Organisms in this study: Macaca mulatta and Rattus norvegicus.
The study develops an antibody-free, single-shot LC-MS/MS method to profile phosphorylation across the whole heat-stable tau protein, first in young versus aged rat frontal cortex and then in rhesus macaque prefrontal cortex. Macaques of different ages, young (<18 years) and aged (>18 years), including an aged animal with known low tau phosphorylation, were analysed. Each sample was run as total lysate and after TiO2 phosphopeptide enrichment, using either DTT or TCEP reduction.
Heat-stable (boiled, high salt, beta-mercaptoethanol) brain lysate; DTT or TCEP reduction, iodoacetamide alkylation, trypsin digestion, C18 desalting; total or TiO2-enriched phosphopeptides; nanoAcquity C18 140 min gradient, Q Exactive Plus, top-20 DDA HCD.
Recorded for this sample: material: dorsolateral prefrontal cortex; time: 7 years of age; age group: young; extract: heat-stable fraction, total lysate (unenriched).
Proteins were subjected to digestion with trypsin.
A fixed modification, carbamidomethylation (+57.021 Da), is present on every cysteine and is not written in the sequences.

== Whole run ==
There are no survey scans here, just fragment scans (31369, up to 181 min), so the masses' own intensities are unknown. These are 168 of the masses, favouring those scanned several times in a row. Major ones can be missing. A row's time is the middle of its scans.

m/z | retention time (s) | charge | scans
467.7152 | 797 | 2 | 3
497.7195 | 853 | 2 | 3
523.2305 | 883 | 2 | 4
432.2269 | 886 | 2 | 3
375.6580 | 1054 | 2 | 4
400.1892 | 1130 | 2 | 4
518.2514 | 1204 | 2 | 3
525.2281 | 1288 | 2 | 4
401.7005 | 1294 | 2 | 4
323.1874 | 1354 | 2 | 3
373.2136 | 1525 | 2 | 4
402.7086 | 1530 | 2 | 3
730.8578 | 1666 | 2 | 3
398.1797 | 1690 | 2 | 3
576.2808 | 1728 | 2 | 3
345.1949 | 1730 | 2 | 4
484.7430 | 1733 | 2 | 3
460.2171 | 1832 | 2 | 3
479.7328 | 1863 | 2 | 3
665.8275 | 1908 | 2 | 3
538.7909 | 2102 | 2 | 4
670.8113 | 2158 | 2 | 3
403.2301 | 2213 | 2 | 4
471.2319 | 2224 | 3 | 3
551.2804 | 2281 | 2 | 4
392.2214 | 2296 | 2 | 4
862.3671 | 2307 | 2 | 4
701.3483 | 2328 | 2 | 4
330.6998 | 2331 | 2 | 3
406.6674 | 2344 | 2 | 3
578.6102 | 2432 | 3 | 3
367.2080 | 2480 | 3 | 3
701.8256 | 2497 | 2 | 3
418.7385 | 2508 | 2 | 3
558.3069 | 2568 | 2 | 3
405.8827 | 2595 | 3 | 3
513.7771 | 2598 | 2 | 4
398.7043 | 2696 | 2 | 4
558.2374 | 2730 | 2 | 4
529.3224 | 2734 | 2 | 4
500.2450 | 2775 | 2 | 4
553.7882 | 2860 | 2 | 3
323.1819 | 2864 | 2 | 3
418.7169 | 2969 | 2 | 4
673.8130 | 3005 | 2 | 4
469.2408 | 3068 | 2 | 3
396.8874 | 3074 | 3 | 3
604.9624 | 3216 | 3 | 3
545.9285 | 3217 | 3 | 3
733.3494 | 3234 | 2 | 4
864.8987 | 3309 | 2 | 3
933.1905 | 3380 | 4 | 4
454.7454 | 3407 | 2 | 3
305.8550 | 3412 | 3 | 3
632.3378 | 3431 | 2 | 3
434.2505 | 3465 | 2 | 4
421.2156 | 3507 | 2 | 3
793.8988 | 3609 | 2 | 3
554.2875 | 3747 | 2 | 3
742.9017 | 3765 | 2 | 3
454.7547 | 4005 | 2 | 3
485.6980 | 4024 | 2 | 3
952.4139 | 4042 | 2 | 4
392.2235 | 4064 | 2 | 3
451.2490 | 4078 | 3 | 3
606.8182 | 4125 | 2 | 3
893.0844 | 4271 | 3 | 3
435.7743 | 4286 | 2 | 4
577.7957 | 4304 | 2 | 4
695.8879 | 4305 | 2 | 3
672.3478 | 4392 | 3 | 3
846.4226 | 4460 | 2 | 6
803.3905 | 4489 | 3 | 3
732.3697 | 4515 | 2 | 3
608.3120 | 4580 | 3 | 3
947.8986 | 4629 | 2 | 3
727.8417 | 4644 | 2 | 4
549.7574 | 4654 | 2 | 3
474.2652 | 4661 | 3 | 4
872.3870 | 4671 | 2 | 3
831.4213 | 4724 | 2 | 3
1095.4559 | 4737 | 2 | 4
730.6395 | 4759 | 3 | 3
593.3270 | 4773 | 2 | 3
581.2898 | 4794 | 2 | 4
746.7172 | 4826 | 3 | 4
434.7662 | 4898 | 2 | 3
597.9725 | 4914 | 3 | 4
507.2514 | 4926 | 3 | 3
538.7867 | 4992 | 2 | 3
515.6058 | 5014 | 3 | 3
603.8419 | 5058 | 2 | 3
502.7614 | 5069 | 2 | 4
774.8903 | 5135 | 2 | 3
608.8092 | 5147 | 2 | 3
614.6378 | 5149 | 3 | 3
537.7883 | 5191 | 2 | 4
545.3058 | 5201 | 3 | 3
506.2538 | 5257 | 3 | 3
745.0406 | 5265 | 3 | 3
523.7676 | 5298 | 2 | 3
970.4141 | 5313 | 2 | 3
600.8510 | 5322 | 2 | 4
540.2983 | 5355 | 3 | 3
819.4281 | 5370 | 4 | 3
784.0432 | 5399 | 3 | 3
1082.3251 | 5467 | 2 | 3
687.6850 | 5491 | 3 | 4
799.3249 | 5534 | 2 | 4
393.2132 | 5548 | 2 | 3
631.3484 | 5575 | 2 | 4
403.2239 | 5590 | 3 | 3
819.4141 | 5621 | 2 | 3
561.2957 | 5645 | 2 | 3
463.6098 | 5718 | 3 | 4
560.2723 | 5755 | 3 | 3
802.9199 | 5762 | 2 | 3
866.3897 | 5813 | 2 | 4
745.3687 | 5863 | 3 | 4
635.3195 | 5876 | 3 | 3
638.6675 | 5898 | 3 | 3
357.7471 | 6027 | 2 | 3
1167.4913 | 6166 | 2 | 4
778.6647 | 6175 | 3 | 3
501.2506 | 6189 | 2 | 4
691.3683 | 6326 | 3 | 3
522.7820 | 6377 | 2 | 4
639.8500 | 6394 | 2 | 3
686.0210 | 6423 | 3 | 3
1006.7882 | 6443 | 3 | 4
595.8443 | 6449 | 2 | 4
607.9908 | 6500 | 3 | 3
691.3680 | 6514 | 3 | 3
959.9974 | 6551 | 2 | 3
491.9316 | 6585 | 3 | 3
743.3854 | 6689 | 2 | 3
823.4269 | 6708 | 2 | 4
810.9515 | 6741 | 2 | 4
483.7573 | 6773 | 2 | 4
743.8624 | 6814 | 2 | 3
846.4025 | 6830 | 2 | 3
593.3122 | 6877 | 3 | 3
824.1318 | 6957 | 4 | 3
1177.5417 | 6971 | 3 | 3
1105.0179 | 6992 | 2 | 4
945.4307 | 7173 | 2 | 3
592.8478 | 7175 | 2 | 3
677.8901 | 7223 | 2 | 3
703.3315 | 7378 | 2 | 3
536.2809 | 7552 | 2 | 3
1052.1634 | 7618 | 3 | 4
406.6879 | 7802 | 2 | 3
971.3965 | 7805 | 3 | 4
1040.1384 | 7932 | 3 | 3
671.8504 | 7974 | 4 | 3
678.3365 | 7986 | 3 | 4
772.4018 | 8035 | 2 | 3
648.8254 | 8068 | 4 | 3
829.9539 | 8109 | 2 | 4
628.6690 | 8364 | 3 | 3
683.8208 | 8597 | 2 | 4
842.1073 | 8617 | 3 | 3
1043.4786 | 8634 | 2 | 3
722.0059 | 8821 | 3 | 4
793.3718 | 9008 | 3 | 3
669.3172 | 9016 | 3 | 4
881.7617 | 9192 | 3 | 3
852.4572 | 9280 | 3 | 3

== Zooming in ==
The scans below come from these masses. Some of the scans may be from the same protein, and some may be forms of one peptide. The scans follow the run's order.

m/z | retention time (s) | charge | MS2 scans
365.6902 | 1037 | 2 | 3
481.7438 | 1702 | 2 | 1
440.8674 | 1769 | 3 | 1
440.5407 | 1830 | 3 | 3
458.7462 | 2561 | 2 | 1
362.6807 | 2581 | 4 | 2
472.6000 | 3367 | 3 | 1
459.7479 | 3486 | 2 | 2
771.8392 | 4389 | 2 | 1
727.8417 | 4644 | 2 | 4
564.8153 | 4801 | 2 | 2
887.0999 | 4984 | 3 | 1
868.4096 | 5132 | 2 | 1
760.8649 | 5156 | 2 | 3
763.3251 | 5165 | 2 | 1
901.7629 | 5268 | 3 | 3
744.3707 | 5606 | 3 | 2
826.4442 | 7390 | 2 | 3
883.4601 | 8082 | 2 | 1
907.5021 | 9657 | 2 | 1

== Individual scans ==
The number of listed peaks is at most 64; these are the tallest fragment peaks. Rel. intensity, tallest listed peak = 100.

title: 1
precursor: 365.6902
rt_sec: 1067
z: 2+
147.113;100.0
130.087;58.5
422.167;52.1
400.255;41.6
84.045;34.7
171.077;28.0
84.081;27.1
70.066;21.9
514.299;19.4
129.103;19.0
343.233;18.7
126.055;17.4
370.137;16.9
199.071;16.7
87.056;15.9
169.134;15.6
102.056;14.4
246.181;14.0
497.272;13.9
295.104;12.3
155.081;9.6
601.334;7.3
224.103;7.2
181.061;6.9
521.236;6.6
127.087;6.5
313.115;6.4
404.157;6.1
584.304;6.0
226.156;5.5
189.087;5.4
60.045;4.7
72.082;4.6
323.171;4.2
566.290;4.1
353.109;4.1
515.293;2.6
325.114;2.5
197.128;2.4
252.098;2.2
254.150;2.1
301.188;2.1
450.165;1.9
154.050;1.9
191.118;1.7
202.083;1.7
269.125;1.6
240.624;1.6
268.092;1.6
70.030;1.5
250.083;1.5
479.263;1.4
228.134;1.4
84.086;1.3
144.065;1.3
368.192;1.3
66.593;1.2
Ranking:
  ESNGPVK: very strong
Labelled peaks:
y1 147.113
y2 246.181
y3 343.233
y4 400.255
y5 514.299
y6 601.334
y1-18 129.103
y1-17 130.087
y5-17 497.272
y6-17 584.304
b2-18 199.071
b3-18 313.115
b4-18 370.137
a1 102.056
a2 189.087
int GP-28 127.087
int GP 155.081
int PV-28 169.134
int PV 197.128
int SN 202.083
int GPV 254.150
int NGP 269.125
int NGPV 368.192
Imm-S 60.045
Imm-P 70.066
Imm-V 72.082
Imm-E-18 84.045
Imm-K-17 84.081
Imm-N 87.056

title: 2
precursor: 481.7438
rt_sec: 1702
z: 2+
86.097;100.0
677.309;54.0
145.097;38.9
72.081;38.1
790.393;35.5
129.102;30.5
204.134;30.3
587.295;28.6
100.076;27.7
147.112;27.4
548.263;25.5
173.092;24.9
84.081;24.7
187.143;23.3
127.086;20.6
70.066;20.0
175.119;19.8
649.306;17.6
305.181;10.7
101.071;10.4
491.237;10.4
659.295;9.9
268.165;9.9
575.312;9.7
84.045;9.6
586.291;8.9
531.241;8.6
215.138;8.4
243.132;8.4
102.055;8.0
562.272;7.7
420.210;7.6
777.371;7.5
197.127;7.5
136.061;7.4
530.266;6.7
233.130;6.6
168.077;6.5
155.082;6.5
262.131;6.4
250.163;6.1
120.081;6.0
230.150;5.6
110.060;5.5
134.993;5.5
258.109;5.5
Ranking:
  ATLEQDSAK: very strong
Labelled peaks:
y1 147.112
y3 305.181
y4 420.210
y5 548.263
y6 677.309
y7 790.393
b2 173.092
y1-18 129.102
y5-17 531.241
y6-18 659.295
b2-18 155.082
b3-18 268.165
a2 145.097
int TL-28 187.143
int TL-18 197.127
int TL 215.138
int LE 243.132
int EQ 258.109
Imm-E-18 84.045
Imm-K-17 84.081
Imm-L/I 86.097
Imm-Q 101.071
Imm-E 102.055

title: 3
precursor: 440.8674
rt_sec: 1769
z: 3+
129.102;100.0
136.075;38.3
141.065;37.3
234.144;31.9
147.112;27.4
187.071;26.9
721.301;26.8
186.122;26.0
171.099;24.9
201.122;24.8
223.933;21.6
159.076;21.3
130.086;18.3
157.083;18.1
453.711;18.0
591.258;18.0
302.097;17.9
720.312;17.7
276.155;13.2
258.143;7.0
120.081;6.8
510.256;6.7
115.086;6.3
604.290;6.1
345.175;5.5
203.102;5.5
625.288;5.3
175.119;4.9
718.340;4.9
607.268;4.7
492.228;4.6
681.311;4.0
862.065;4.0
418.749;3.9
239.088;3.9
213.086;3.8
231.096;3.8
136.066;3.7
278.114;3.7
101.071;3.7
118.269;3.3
Ranking:
  ADDLGKGGN(+0.98)EESK: strong
Labelled peaks:
y1 147.112
y2 234.144
y4 492.228
y7 721.301
y9^2 453.711
y10^2 510.256
y12^2 625.288
b2 187.071
b3 302.097
y1-18 129.102
y1-17 130.086
y3-18 345.175
a2 159.076

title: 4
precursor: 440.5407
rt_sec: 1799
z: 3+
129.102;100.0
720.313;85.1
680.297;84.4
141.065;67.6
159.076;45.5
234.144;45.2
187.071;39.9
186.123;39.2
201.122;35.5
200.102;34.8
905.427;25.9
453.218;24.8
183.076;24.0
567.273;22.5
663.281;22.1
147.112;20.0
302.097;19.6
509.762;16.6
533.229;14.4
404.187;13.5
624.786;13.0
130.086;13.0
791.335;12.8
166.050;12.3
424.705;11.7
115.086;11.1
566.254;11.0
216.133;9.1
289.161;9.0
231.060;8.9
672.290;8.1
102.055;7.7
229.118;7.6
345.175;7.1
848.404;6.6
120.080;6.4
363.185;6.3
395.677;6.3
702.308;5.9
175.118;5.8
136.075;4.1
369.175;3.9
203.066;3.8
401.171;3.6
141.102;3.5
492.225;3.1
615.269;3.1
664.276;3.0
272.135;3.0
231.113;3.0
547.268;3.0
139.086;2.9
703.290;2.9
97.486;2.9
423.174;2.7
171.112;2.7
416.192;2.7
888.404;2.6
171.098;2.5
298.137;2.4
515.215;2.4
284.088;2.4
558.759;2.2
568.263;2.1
Compared with scan 3, this peptide measures about 0.98 Da lighter. Recurring here: that scan's b2, b3, y1, y2 and y4. Moved by the same mass, divided by the ion's charge: scan 3's y7 to 720.313, y9^2 to 453.218, y10^2 to 509.762, y12^2 to 624.786.
Ranking:
  ADDLGKGGNEESK: very strong
Labelled peaks:
y1 147.112
y2 234.144
y3 363.185
y4 492.225
y7 720.313
y8 848.404
y8^2 424.705
y9 905.427
y9^2 453.218
y10^2 509.762
y11^2 567.273
y12^2 624.786
b2 187.071
b3 302.097
y1-18 129.102
y1-17 130.086
y2-18 216.133
y3-18 345.175
y7-18 702.308
y7-17 703.290
y8-17^2 416.192
y9-17 888.404
y11-17^2 558.759
b3-18 284.088
a2 159.076
int LG 171.112
int GK 186.123
int DL-28 201.122
int DD-28 203.066
int DL 229.118
int DD 231.060
Imm-E 102.055

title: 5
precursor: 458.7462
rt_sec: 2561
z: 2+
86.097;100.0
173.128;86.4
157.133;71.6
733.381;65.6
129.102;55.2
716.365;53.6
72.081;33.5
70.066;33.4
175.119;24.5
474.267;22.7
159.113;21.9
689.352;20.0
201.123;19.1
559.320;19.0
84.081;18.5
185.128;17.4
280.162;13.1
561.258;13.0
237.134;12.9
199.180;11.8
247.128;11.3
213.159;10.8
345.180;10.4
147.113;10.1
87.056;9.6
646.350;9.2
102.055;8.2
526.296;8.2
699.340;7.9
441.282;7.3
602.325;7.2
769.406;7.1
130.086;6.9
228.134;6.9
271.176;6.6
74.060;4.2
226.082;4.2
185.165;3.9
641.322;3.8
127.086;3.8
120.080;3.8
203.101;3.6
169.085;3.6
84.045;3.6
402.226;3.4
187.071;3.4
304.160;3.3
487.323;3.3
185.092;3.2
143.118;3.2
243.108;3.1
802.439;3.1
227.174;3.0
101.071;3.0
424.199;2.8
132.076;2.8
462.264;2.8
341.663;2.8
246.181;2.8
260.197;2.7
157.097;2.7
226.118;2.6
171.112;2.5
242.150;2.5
Ranking:
  SINQGLER: strong
Labelled peaks:
y1 175.119
y2 304.160
y4 474.267
y5 602.325
y6 716.365
b2 201.123
y6-17 699.340
a2 173.128
Imm-E-18 84.045
Imm-L/I 86.097
Imm-N 87.056
Imm-Q 101.071
Imm-E 102.055
Probable second peptide in the scan: AISSPTVSR/2 at m/z 459.26, with b2 185.128, y4 462.264, y5 559.320, y6 646.350, y7 733.381

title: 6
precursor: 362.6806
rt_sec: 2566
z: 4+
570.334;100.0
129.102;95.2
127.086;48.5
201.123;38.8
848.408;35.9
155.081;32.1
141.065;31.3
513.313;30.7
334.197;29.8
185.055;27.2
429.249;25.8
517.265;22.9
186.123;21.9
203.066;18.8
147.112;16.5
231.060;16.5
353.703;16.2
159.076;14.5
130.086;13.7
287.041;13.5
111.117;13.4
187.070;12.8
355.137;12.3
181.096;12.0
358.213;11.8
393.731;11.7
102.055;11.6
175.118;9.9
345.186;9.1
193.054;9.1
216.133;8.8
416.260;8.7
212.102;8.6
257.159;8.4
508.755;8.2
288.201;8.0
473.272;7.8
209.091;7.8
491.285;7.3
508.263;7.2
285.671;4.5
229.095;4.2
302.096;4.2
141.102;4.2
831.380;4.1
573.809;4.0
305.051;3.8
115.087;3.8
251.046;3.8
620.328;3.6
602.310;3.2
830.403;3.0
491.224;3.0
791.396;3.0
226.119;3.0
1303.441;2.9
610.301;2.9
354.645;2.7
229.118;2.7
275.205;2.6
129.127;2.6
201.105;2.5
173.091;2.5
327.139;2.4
Against scan 4, the neutral mass is about 128.09 Da heavier. Recurring here: that scan's b2, b3 and y1. Shifted by that mass, divided by the ion's charge: that scan's y3 to 491.285 (y4 here), y4 to 620.328 (y5 here), y7 to 848.408 (y8 here), y9^2 to 517.265 (y10^2 here), y10^2 to 573.809 (y11^2 here).
Ranking:
  ADDLGKGGNEESKK: very strong
Labelled peaks:
y1 147.112
y2 275.205
y4 491.285
y5 620.328
y7 791.396
y8 848.408
y10^2 517.265
y10^3 345.186
y11^2 573.809
b2 187.070
b3 302.096
y1-18 129.102
y1-17 130.086
y4-18 473.272
y5-18 602.310
y8-18 830.403
y8-17 831.380
y10-18^2 508.263
y10-17^2 508.755
a2 159.076
Imm-E 102.055

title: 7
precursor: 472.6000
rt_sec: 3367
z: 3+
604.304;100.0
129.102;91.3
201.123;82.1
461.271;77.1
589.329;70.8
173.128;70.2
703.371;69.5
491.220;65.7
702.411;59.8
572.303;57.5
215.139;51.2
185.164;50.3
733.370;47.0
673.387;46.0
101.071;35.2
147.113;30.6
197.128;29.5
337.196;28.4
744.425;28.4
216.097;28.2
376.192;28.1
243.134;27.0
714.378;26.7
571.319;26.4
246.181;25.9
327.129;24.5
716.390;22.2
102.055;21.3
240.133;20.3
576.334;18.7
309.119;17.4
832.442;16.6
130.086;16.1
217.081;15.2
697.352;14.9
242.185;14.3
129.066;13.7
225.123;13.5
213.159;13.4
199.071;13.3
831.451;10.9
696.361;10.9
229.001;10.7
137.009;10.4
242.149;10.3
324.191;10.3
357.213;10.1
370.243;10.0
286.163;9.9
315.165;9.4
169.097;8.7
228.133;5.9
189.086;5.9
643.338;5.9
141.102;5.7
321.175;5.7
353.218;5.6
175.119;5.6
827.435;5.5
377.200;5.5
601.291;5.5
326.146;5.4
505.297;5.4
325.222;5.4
Ranking:
  LKQQSELQSQVK: very strong
Labelled peaks:
y1 147.113
y2 246.181
y4 461.271
y5 589.329
y6 702.411
y7 831.451
b2 242.185
b3 370.243
b6 714.378
y1-18 129.102
y1-17 130.086
y3-17 357.213
y5-18 571.319
y5-17 572.303
y5-18^2 286.163
y11-17^2 643.338
b3-17 353.218
b6-18 696.361
b6-17 697.352
int SQV 315.165
Imm-Q 101.071
Imm-E 102.055
Probable second peptide in the scan: ELVLDNSR/2 at m/z 473.25, with y1 175.119, b2 243.134, y3 376.192, y4 491.220, y5 604.304, y6 703.371

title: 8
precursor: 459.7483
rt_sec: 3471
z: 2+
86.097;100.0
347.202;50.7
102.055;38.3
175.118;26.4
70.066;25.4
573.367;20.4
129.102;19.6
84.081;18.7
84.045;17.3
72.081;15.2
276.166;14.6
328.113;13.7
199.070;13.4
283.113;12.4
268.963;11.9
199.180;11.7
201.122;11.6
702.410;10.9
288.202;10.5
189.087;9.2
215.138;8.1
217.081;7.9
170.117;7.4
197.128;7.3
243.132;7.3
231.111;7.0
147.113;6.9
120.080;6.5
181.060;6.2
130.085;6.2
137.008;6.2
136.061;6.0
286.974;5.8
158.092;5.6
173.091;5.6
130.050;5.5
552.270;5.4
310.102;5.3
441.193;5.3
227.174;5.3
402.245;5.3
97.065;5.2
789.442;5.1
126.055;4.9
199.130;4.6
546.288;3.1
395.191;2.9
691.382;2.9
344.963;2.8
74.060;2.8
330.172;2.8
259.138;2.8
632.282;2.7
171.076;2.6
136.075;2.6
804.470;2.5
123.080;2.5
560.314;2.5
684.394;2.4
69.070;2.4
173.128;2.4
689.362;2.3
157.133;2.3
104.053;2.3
Ranking:
  ESELLATR: very strong
Labelled peaks:
y1 175.118
y2 276.166
y3 347.202
y5 573.367
y6 702.410
y7 789.442
b2 217.081
y1-17 158.092
y2-17 259.138
y6-18 684.394
b2-18 199.070
b3-18 328.113
b4-18 441.193
a1 102.055
a2 189.087
int AT 173.091
int LL-28 199.180
int EL-28 215.138
int LL 227.174
int EL 243.132
Imm-T 74.060
Imm-E-18 84.045
Imm-L/I 86.097

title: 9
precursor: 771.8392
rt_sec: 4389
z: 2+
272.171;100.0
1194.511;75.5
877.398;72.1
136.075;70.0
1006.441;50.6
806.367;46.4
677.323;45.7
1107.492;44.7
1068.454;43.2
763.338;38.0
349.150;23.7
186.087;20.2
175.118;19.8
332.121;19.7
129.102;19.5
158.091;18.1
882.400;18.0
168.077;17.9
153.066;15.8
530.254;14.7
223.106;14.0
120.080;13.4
Ranking:
  QGYSTEAEFEEPR: very strong
Labelled peaks:
y1 175.118
y2 272.171
y4 530.254
y5 677.323
y6 806.367
y7 877.398
y8 1006.441
y9 1107.492
y10 1194.511
b2 186.087
b3 349.150
b2-18 168.077
b3-17 332.121
a2 158.091
Imm-F 120.080
Imm-Y 136.075

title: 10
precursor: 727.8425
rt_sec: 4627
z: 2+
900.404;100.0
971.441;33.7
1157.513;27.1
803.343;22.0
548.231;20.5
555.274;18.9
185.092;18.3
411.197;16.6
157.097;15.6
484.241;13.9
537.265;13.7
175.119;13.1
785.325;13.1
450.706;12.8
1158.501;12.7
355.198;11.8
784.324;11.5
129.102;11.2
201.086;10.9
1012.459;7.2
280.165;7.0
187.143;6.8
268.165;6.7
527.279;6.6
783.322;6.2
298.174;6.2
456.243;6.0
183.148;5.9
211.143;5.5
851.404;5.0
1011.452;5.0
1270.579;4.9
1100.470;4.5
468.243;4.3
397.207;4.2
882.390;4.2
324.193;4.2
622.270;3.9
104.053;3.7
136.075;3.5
Ranking:
  IPSGEDCS(+79.97)LKLR: strong
Labelled peaks:
y1 175.119
y7 971.441
y8 1100.470
y9 1157.513
b2 211.143
b3 298.174
b4 355.198
b5 484.241
b3-18 280.165
a2 183.148
a5 456.243

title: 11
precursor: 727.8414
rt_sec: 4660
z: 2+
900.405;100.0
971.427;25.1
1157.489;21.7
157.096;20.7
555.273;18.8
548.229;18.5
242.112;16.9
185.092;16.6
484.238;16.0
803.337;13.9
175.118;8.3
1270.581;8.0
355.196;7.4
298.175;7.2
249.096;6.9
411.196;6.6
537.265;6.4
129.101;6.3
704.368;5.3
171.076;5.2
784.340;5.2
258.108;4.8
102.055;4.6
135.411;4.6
The same precursor as scan 10. Recurring here: that scan's b3, b4, b5, y1, y7 and y9.
Ranking:
  IPSGEDCS(+79.97)LKLR: weak
Labelled peaks:
y1 175.118
y7 971.427
y9 1157.489
b3 298.175
b4 355.196
b5 484.238
int PSG 242.112
Imm-E 102.055

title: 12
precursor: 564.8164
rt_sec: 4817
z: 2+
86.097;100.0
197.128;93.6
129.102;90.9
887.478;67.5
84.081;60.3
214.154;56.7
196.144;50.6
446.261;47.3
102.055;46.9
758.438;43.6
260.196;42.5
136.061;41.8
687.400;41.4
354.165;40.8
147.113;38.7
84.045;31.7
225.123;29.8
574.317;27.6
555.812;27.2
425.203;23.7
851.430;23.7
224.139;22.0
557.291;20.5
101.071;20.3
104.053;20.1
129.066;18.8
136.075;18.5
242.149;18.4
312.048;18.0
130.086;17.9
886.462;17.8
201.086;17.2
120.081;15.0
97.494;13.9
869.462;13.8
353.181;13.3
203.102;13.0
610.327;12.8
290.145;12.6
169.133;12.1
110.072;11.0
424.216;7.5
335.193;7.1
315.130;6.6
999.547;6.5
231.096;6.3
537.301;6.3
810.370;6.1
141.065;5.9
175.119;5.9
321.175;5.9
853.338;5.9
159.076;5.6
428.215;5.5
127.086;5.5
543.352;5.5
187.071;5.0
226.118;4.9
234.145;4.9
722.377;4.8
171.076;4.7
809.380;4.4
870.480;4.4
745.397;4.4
Ranking:
  QIEALQGELK: very strong
Labelled peaks:
y1 147.113
y2 260.196
y4 446.261
y5 574.317
y6 687.400
y7 758.438
y8 887.478
b2 242.149
y1-18 129.102
y1-17 130.086
y5-17 557.291
y8-18 869.462
b2-18 224.139
b2-17 225.123
b3-18 353.181
b3-17 354.165
b4-18 424.216
b4-17 425.203
b5-18 537.301
b7-18 722.377
b8-18 851.430
a1 101.071
a2 214.154
p-18^2 555.812
int GE-28 159.076
int GE 187.071
int EA 201.086
int QGE 315.130
int LQGE 428.215
Imm-E-18 84.045
Imm-K-17 84.081
Imm-L/I 86.097
Imm-E 102.055

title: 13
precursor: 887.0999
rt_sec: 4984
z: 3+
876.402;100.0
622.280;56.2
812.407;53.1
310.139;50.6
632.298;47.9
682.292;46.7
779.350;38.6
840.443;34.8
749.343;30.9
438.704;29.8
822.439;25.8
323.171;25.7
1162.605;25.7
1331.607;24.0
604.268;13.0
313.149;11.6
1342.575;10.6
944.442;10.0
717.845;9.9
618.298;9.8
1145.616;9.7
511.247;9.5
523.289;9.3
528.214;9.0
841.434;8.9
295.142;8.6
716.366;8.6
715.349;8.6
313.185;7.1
Ranking:
  ATLGPTPTTPPQPPDPSQPPPGPM(+15.99)QH: weak
Labelled peaks:
y6 682.292
y7 779.350
y8 876.402
y8^2 438.704
y14^2 749.343
b9 840.443
b12 1162.605
y6-64 618.298
y7-64 715.349
y8-64 812.407
b6-18 523.289
b9-18 822.439
int PSQ-18 295.142
int PPD 310.139
int PSQ 313.149
int PPQ 323.171
int PPDPSQ 622.280
int PPQPPD 632.298

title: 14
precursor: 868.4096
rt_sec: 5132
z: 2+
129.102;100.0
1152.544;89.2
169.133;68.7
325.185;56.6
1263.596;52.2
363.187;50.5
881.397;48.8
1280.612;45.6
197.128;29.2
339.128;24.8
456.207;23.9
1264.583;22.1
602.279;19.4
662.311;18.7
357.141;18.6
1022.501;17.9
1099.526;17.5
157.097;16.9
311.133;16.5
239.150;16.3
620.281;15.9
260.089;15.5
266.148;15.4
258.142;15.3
Ranking:
  GDSPVQGTINFEQKES: strong
Labelled peaks:
y3 363.187
y5 620.281
y7 881.397
y10 1152.544
y11 1280.612
b3 260.089
b4 357.141
b5 456.207
y5-18 602.279
y11-17 1263.596
b4-18 339.128
int PV-28 169.133
int PV 197.128
int KE 258.142
int PVQ 325.185

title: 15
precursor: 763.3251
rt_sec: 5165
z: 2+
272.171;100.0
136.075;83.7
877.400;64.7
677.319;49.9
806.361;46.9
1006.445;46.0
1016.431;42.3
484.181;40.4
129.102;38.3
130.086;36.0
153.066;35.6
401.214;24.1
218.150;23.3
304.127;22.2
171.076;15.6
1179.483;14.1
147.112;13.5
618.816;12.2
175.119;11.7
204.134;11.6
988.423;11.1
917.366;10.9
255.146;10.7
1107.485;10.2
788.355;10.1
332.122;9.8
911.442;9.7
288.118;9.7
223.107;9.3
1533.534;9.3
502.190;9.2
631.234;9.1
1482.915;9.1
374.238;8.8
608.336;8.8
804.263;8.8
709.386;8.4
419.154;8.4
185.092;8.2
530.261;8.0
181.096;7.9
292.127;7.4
Against scan 9, the neutral mass is about 17.03 Da lighter. Shared peaks include that scan's y1, y2, y4, y5, y6, y7, y8 and y9. Moved by the same mass: scan 9's b3 to 332.122.
Ranking:
  (-17.03)-QGYSTEAEFEEPR: very strong
Labelled peaks:
y1 175.119
y2 272.171
y3 401.214
y4 530.261
y5 677.319
y6 806.361
y7 877.400
y8 1006.445
y9 1107.485
b3 332.122
b4 419.154
y2-17 255.146
y6-18 788.355
y8-18 988.423
b5-18 502.190
b6-18 631.234
a3 304.127
Imm-Y 136.075

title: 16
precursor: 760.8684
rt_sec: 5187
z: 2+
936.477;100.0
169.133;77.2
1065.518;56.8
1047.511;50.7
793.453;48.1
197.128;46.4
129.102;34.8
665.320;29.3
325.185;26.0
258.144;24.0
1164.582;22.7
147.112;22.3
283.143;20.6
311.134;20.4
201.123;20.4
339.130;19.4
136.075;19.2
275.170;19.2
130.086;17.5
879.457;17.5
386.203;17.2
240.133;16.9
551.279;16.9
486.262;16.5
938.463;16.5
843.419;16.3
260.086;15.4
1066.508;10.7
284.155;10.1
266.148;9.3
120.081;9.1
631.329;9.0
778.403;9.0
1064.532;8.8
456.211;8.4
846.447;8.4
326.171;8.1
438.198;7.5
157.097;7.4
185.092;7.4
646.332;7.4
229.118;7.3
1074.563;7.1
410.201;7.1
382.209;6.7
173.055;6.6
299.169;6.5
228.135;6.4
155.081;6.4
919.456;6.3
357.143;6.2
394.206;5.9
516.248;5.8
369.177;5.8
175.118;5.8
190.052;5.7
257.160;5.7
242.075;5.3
Compared with scan 14, the neutral mass is about 215.08 Da lighter. Recurring here: that scan's b3, b4 and b5. Shifted by that mass: that scan's y11 to 1065.518 (y9 here).
Ranking:
  GDSPVQ(+0.98)GTINFEQK: very strong
Labelled peaks:
y1 147.112
y2 275.170
y4 551.279
y5 665.320
y6 778.403
y7 879.457
y8 936.477
y9 1065.518
y10 1164.582
y11^2 631.329
b2 173.055
b3 260.086
b4 357.143
b5 456.211
y1-18 129.102
y1-17 130.086
y2-18 257.160
y2-17 258.144
y3-18 386.203
y8-17 919.456
y9-18 1047.511
b3-18 242.075
b4-18 339.130
b5-18 438.198
int SP-28 157.097
int PV-28 169.133
int SP 185.092
int PV 197.128
int VQ(+0.98)-28 201.123
int IN 228.135
int VQ(+0.98) 229.118
int PVQ(+0.98) 326.171
Imm-F 120.081

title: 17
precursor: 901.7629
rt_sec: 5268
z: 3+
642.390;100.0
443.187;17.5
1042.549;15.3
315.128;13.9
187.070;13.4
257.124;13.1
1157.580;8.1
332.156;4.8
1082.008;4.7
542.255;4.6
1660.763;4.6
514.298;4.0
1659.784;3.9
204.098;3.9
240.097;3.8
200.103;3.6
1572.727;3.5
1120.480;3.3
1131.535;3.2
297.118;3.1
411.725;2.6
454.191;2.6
Ranking:
  DAQQVTSNSLSGTQEDGLDDPRLEK: strong
Labelled peaks:
y5 642.390
y9 1042.549
y10 1157.580
y15 1659.784
b2 187.070
b3 315.128
b4 443.187
b5 542.255
b11 1131.535
b3-18 297.118
int AQ 200.103
int QQ 257.124

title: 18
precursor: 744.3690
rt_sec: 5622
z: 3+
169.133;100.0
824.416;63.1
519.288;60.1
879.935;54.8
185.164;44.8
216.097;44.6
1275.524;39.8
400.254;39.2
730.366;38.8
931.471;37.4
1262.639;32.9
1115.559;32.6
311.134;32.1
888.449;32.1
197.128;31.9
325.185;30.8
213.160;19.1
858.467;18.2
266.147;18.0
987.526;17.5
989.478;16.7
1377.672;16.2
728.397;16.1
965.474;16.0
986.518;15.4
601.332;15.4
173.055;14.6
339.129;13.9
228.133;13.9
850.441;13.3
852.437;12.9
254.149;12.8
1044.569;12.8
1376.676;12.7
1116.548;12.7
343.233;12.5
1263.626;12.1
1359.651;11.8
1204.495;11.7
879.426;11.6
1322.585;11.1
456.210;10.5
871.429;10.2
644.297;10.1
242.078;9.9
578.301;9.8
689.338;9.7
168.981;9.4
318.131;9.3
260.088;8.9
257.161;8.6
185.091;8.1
Compared with scan 14, the neutral mass is about 495.28 Da heavier. Recurring here: scan 14's b3 and b5. Moved by the same mass: that scan's y3 to 858.467 (y8 here), y5 to 1115.559 (y10 here), y7 to 1376.676 (y12 here).
Ranking:
  GDSPVQGTINFEQKESNGPVK: very strong
Labelled peaks:
y3 343.233
y4 400.254
y6 601.332
y7 730.366
y8 858.467
y9 986.518
y10 1115.559
y11 1262.639
y12 1376.676
y15^2 824.416
y16^2 888.449
b2 173.055
b3 260.088
b5 456.210
b11 1116.548
y12-17 1359.651
y16-17^2 879.935
b3-18 242.078
b4-18 339.129
int GPV 254.149
int PVQ 325.185
y9+i 987.526
y12+i 1377.672

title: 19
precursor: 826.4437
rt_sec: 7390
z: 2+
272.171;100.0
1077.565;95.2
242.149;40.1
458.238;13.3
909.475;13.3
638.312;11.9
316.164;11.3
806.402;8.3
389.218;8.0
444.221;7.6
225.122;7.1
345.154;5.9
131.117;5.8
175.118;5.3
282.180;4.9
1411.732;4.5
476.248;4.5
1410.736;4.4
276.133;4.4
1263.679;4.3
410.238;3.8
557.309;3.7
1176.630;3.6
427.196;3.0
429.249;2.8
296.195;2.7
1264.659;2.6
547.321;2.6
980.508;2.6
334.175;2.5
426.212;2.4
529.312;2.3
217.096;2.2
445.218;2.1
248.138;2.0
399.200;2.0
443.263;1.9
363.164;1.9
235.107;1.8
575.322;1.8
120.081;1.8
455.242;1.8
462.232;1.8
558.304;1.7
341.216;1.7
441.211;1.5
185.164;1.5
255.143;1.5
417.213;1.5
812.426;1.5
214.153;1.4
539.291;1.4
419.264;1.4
Ranking:
  IQFSVPAPPSQLDPR: very strong
Labelled peaks:
y1 175.118
y2 272.171
y7 812.426
y8 909.475
y8^2 455.242
y9 980.508
y10 1077.565
y10^2 539.291
y11 1176.630
y13 1410.736
b2 242.149
b3 389.218
b4 476.248
b5 575.322
y2-17 255.143
b2-17 225.122
b4-18 458.238
b5-18 557.309
a2 214.153
a5 547.321
int FS-18 217.096
int FS 235.107
int QF-28 248.138
int QF 276.133
int FSV-18 316.164
int FSV 334.175
int QFS-18 345.154
int QFS 363.164
int QFSV 462.232
int PPSQLD 638.312
Imm-F 120.081
y13+i 1411.732

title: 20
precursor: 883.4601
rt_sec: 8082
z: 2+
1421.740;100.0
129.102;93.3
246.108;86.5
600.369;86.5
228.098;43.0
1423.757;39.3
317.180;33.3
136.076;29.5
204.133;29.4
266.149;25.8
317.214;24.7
Ranking:
  TSGVPSGFNFTAPSVLGK: strong
Labelled peaks:
y2 204.133
y3 317.214
y6 600.369
y14 1421.740
b3 246.108
y1-18 129.102
b3-18 228.098

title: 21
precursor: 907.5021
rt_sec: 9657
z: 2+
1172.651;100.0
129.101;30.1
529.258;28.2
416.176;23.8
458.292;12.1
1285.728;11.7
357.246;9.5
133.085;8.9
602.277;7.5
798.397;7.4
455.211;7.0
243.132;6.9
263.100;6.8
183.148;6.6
Ranking:
  ASQELIPIEDFITPLK: strong
Labelled peaks:
y3 357.246
y4 458.292
y10 1172.651
y11 1285.728
b4 416.176
b5 529.258
y1-18 129.101
int EL 243.132
int DF 263.100
int PIED 455.211
int PIEDF 602.277

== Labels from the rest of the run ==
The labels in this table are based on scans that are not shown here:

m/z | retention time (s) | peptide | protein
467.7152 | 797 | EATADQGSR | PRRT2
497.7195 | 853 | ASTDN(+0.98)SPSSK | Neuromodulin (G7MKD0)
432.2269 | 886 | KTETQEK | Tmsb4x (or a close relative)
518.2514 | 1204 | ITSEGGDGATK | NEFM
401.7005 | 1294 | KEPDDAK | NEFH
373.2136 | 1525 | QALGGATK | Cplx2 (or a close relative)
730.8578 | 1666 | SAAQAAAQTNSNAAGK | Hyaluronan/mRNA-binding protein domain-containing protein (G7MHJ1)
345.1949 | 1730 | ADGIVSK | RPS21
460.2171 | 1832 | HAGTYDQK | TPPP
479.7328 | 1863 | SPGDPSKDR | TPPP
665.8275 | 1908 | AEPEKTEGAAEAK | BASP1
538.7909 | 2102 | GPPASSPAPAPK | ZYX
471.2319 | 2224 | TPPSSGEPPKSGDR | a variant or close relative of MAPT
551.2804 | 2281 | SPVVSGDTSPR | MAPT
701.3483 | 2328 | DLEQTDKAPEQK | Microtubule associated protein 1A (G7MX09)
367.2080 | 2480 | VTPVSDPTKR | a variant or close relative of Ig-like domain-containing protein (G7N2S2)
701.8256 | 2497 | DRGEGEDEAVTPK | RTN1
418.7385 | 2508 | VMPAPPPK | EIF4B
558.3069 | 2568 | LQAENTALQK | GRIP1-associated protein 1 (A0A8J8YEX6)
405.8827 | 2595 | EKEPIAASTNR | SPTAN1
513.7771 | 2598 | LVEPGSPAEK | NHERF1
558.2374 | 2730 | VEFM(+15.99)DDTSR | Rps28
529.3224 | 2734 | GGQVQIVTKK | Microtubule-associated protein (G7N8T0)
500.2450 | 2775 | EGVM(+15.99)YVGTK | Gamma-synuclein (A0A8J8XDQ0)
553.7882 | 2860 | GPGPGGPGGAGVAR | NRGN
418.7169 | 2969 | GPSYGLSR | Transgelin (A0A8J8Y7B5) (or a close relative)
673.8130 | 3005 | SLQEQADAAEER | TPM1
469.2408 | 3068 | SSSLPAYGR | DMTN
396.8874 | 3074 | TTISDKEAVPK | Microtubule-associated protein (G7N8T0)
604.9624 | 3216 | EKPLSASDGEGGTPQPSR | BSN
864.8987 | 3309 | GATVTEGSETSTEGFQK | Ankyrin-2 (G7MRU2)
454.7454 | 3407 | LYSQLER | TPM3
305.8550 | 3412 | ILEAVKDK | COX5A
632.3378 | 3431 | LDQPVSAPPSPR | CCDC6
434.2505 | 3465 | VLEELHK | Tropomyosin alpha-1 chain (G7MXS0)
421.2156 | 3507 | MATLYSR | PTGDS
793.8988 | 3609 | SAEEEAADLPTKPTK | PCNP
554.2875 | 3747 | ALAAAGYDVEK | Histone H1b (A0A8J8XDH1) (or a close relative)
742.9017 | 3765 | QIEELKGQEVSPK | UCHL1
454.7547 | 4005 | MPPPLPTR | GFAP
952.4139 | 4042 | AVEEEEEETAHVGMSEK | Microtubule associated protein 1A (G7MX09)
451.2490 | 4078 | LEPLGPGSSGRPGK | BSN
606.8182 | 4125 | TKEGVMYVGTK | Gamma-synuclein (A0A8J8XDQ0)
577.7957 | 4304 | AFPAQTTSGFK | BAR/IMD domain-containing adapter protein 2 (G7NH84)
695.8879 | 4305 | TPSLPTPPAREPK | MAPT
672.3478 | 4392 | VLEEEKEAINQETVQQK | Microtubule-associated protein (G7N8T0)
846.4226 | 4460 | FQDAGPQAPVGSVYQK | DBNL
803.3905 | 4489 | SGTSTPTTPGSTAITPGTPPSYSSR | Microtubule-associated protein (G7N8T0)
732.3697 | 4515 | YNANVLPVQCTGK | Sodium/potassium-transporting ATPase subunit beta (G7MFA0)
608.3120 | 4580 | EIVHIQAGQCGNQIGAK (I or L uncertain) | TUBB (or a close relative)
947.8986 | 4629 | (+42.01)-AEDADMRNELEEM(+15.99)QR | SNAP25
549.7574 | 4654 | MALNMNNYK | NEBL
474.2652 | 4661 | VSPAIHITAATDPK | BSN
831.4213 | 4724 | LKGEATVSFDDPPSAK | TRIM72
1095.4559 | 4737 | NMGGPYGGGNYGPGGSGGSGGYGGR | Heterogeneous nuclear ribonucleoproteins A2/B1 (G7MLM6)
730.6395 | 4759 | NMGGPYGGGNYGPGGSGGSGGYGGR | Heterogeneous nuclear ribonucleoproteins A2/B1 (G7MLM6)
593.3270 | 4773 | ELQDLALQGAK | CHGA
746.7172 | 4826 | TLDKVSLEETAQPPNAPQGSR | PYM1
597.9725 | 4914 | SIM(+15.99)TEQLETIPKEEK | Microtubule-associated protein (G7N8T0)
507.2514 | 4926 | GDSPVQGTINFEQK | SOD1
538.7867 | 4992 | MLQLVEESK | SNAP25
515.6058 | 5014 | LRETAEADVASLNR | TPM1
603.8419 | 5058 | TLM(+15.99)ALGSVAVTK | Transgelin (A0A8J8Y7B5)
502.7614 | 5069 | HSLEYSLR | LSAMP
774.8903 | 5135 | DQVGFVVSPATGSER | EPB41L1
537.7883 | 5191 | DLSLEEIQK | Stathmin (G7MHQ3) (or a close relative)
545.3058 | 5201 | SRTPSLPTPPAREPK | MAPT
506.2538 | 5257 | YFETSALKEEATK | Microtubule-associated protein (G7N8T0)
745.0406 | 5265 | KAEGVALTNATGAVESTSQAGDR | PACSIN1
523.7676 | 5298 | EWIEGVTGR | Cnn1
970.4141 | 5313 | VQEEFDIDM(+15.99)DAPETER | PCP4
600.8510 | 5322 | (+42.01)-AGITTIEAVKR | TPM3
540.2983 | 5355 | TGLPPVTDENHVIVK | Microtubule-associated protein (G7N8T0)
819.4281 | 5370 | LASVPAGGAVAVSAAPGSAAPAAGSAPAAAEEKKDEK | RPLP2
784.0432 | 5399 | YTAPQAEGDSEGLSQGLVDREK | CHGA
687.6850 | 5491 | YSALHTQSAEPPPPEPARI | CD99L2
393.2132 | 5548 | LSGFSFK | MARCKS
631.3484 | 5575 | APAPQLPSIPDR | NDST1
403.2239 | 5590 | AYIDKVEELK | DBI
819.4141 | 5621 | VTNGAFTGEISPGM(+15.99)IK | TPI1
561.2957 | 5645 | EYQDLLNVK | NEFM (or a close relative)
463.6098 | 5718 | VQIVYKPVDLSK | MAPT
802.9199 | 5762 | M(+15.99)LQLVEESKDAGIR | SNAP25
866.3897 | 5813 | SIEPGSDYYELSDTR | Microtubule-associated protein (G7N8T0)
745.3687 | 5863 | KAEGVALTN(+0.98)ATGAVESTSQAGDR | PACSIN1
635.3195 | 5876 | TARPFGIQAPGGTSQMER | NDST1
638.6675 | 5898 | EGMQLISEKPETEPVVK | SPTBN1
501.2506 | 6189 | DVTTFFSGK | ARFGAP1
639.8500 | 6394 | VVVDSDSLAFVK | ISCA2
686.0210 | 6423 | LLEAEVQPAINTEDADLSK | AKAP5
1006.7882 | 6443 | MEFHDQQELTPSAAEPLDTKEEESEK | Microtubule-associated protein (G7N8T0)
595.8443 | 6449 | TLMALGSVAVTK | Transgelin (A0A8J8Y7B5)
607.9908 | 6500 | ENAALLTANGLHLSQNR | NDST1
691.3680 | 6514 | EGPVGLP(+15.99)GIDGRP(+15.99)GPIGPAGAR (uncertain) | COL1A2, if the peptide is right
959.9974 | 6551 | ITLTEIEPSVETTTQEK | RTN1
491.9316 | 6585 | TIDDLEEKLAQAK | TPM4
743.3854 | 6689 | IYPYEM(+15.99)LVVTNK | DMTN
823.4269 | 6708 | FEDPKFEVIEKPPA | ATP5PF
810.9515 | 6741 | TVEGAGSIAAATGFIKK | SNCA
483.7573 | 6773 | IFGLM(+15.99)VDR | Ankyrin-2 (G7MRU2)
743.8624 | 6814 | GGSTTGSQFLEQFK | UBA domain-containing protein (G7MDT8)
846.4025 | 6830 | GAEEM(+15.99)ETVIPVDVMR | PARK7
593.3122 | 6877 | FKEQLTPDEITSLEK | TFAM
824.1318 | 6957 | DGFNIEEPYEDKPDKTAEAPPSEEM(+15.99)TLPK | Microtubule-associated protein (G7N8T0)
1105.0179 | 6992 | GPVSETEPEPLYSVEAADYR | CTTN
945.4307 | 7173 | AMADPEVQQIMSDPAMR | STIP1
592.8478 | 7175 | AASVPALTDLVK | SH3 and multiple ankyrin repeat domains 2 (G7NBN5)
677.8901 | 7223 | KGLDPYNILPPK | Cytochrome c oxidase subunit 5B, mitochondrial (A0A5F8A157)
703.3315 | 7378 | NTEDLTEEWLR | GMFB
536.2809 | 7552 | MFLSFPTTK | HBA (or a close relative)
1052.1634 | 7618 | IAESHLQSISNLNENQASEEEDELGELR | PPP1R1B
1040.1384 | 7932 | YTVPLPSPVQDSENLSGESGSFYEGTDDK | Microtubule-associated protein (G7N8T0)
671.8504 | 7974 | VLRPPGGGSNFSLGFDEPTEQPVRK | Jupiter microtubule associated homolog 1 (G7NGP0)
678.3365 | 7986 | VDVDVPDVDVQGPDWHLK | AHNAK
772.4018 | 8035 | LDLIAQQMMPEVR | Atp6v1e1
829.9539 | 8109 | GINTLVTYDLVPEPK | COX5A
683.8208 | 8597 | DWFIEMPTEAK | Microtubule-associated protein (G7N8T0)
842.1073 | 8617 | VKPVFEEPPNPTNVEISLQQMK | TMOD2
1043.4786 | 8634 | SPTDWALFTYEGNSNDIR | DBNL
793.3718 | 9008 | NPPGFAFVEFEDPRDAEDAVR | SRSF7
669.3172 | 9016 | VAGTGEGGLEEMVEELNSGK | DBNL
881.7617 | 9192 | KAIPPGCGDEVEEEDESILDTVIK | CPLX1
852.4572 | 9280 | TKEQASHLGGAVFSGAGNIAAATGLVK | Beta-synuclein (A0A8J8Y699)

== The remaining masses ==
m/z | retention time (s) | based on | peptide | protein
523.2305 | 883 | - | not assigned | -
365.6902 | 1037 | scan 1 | ESNGPVK | SOD1
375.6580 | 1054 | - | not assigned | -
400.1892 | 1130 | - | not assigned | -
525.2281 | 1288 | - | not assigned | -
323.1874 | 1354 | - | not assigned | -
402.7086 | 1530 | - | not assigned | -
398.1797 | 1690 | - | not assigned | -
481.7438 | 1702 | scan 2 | ATLEQDSAK | EEA1
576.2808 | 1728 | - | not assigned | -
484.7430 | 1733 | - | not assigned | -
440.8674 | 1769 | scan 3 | ADDLGKGGN(+0.98)EESK | SOD1
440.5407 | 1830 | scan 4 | ADDLGKGGNEESK | SOD1
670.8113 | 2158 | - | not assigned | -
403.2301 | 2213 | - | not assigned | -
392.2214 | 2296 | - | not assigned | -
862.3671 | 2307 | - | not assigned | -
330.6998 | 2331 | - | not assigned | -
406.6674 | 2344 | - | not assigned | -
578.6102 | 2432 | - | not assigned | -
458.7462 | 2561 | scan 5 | SINQGLER | LRPAP1
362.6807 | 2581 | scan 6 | ADDLGKGGNEESKK | SOD1
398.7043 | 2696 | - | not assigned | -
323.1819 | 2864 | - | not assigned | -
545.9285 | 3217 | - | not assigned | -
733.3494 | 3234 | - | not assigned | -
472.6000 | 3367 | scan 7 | LKQQSELQSQVK | NEBL
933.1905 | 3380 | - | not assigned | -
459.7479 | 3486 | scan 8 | ESELLATR | EEA1
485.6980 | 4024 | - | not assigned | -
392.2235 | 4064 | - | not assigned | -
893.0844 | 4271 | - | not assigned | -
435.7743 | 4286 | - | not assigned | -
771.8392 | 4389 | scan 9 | QGYSTEAEFEEPR | LRPAP1
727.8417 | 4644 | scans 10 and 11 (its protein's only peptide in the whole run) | IPSGEDCS(+79.97)LKLR | Sugt1 (rests on one peptide)
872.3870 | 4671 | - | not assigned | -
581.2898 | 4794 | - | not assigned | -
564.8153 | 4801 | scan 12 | QIEALQGELK | EEA1
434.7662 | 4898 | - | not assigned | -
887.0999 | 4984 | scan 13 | ATLGPTPTTPPQPPDPSQPPPGPM(+15.99)QH (uncertain) | PPP1R11, if the peptide is right
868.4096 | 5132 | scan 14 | GDSPVQGTINFEQKES | SOD1
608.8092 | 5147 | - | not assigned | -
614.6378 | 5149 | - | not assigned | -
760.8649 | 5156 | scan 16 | GDSPVQ(+0.98)GTINFEQK | SOD1
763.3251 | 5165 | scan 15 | (-17.03)-QGYSTEAEFEEPR | LRPAP1
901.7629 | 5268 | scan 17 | DAQQVTSNSLSGTQEDGLDDPRLEK | LRPAP1
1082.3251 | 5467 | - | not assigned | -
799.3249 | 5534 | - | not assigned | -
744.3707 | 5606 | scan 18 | GDSPVQGTINFEQKESNGPVK | SOD1
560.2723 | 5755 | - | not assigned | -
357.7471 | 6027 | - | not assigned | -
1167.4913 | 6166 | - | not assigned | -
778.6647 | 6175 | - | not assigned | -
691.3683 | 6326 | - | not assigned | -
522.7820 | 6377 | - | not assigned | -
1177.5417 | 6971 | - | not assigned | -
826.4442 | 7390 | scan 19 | IQFSVPAPPSQLDPR | PPP1R1B
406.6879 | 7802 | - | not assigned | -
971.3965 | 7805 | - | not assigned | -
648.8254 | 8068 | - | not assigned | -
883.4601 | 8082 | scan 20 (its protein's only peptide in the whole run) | TSGVPSGFNFTAPSVLGK | NUP214 (rests on one peptide)
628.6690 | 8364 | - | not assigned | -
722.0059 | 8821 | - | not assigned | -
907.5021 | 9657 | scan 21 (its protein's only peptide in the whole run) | ASQELIPIEDFITPLK | MRPL40 (rests on one peptide)

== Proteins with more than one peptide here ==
- Scans 1, 3, 4, 6, 14, 16 and 18: 6 peptides of Superoxide dismutase [Cu-Zn] (SOD1, Q8HXQ0). These scans cover residues 11-31 and 124-137 of its 154 residues.
- Scans 2, 8 and 12: 3 peptides of Early endosome antigen 1 (EEA1, A0A5F7ZEM7). These scans cover residues 1016-1025, 1081-1088 and 1127-1135 of its 1453 residues.
- Scans 5, 9, 15 and 17: 3 peptides of Alpha-2-macroglobulin receptor-associated protein (LRPAP1, A0A5F7ZYE4). These scans cover residues 187-211, 288-295 and 302-314 of its 415 residues.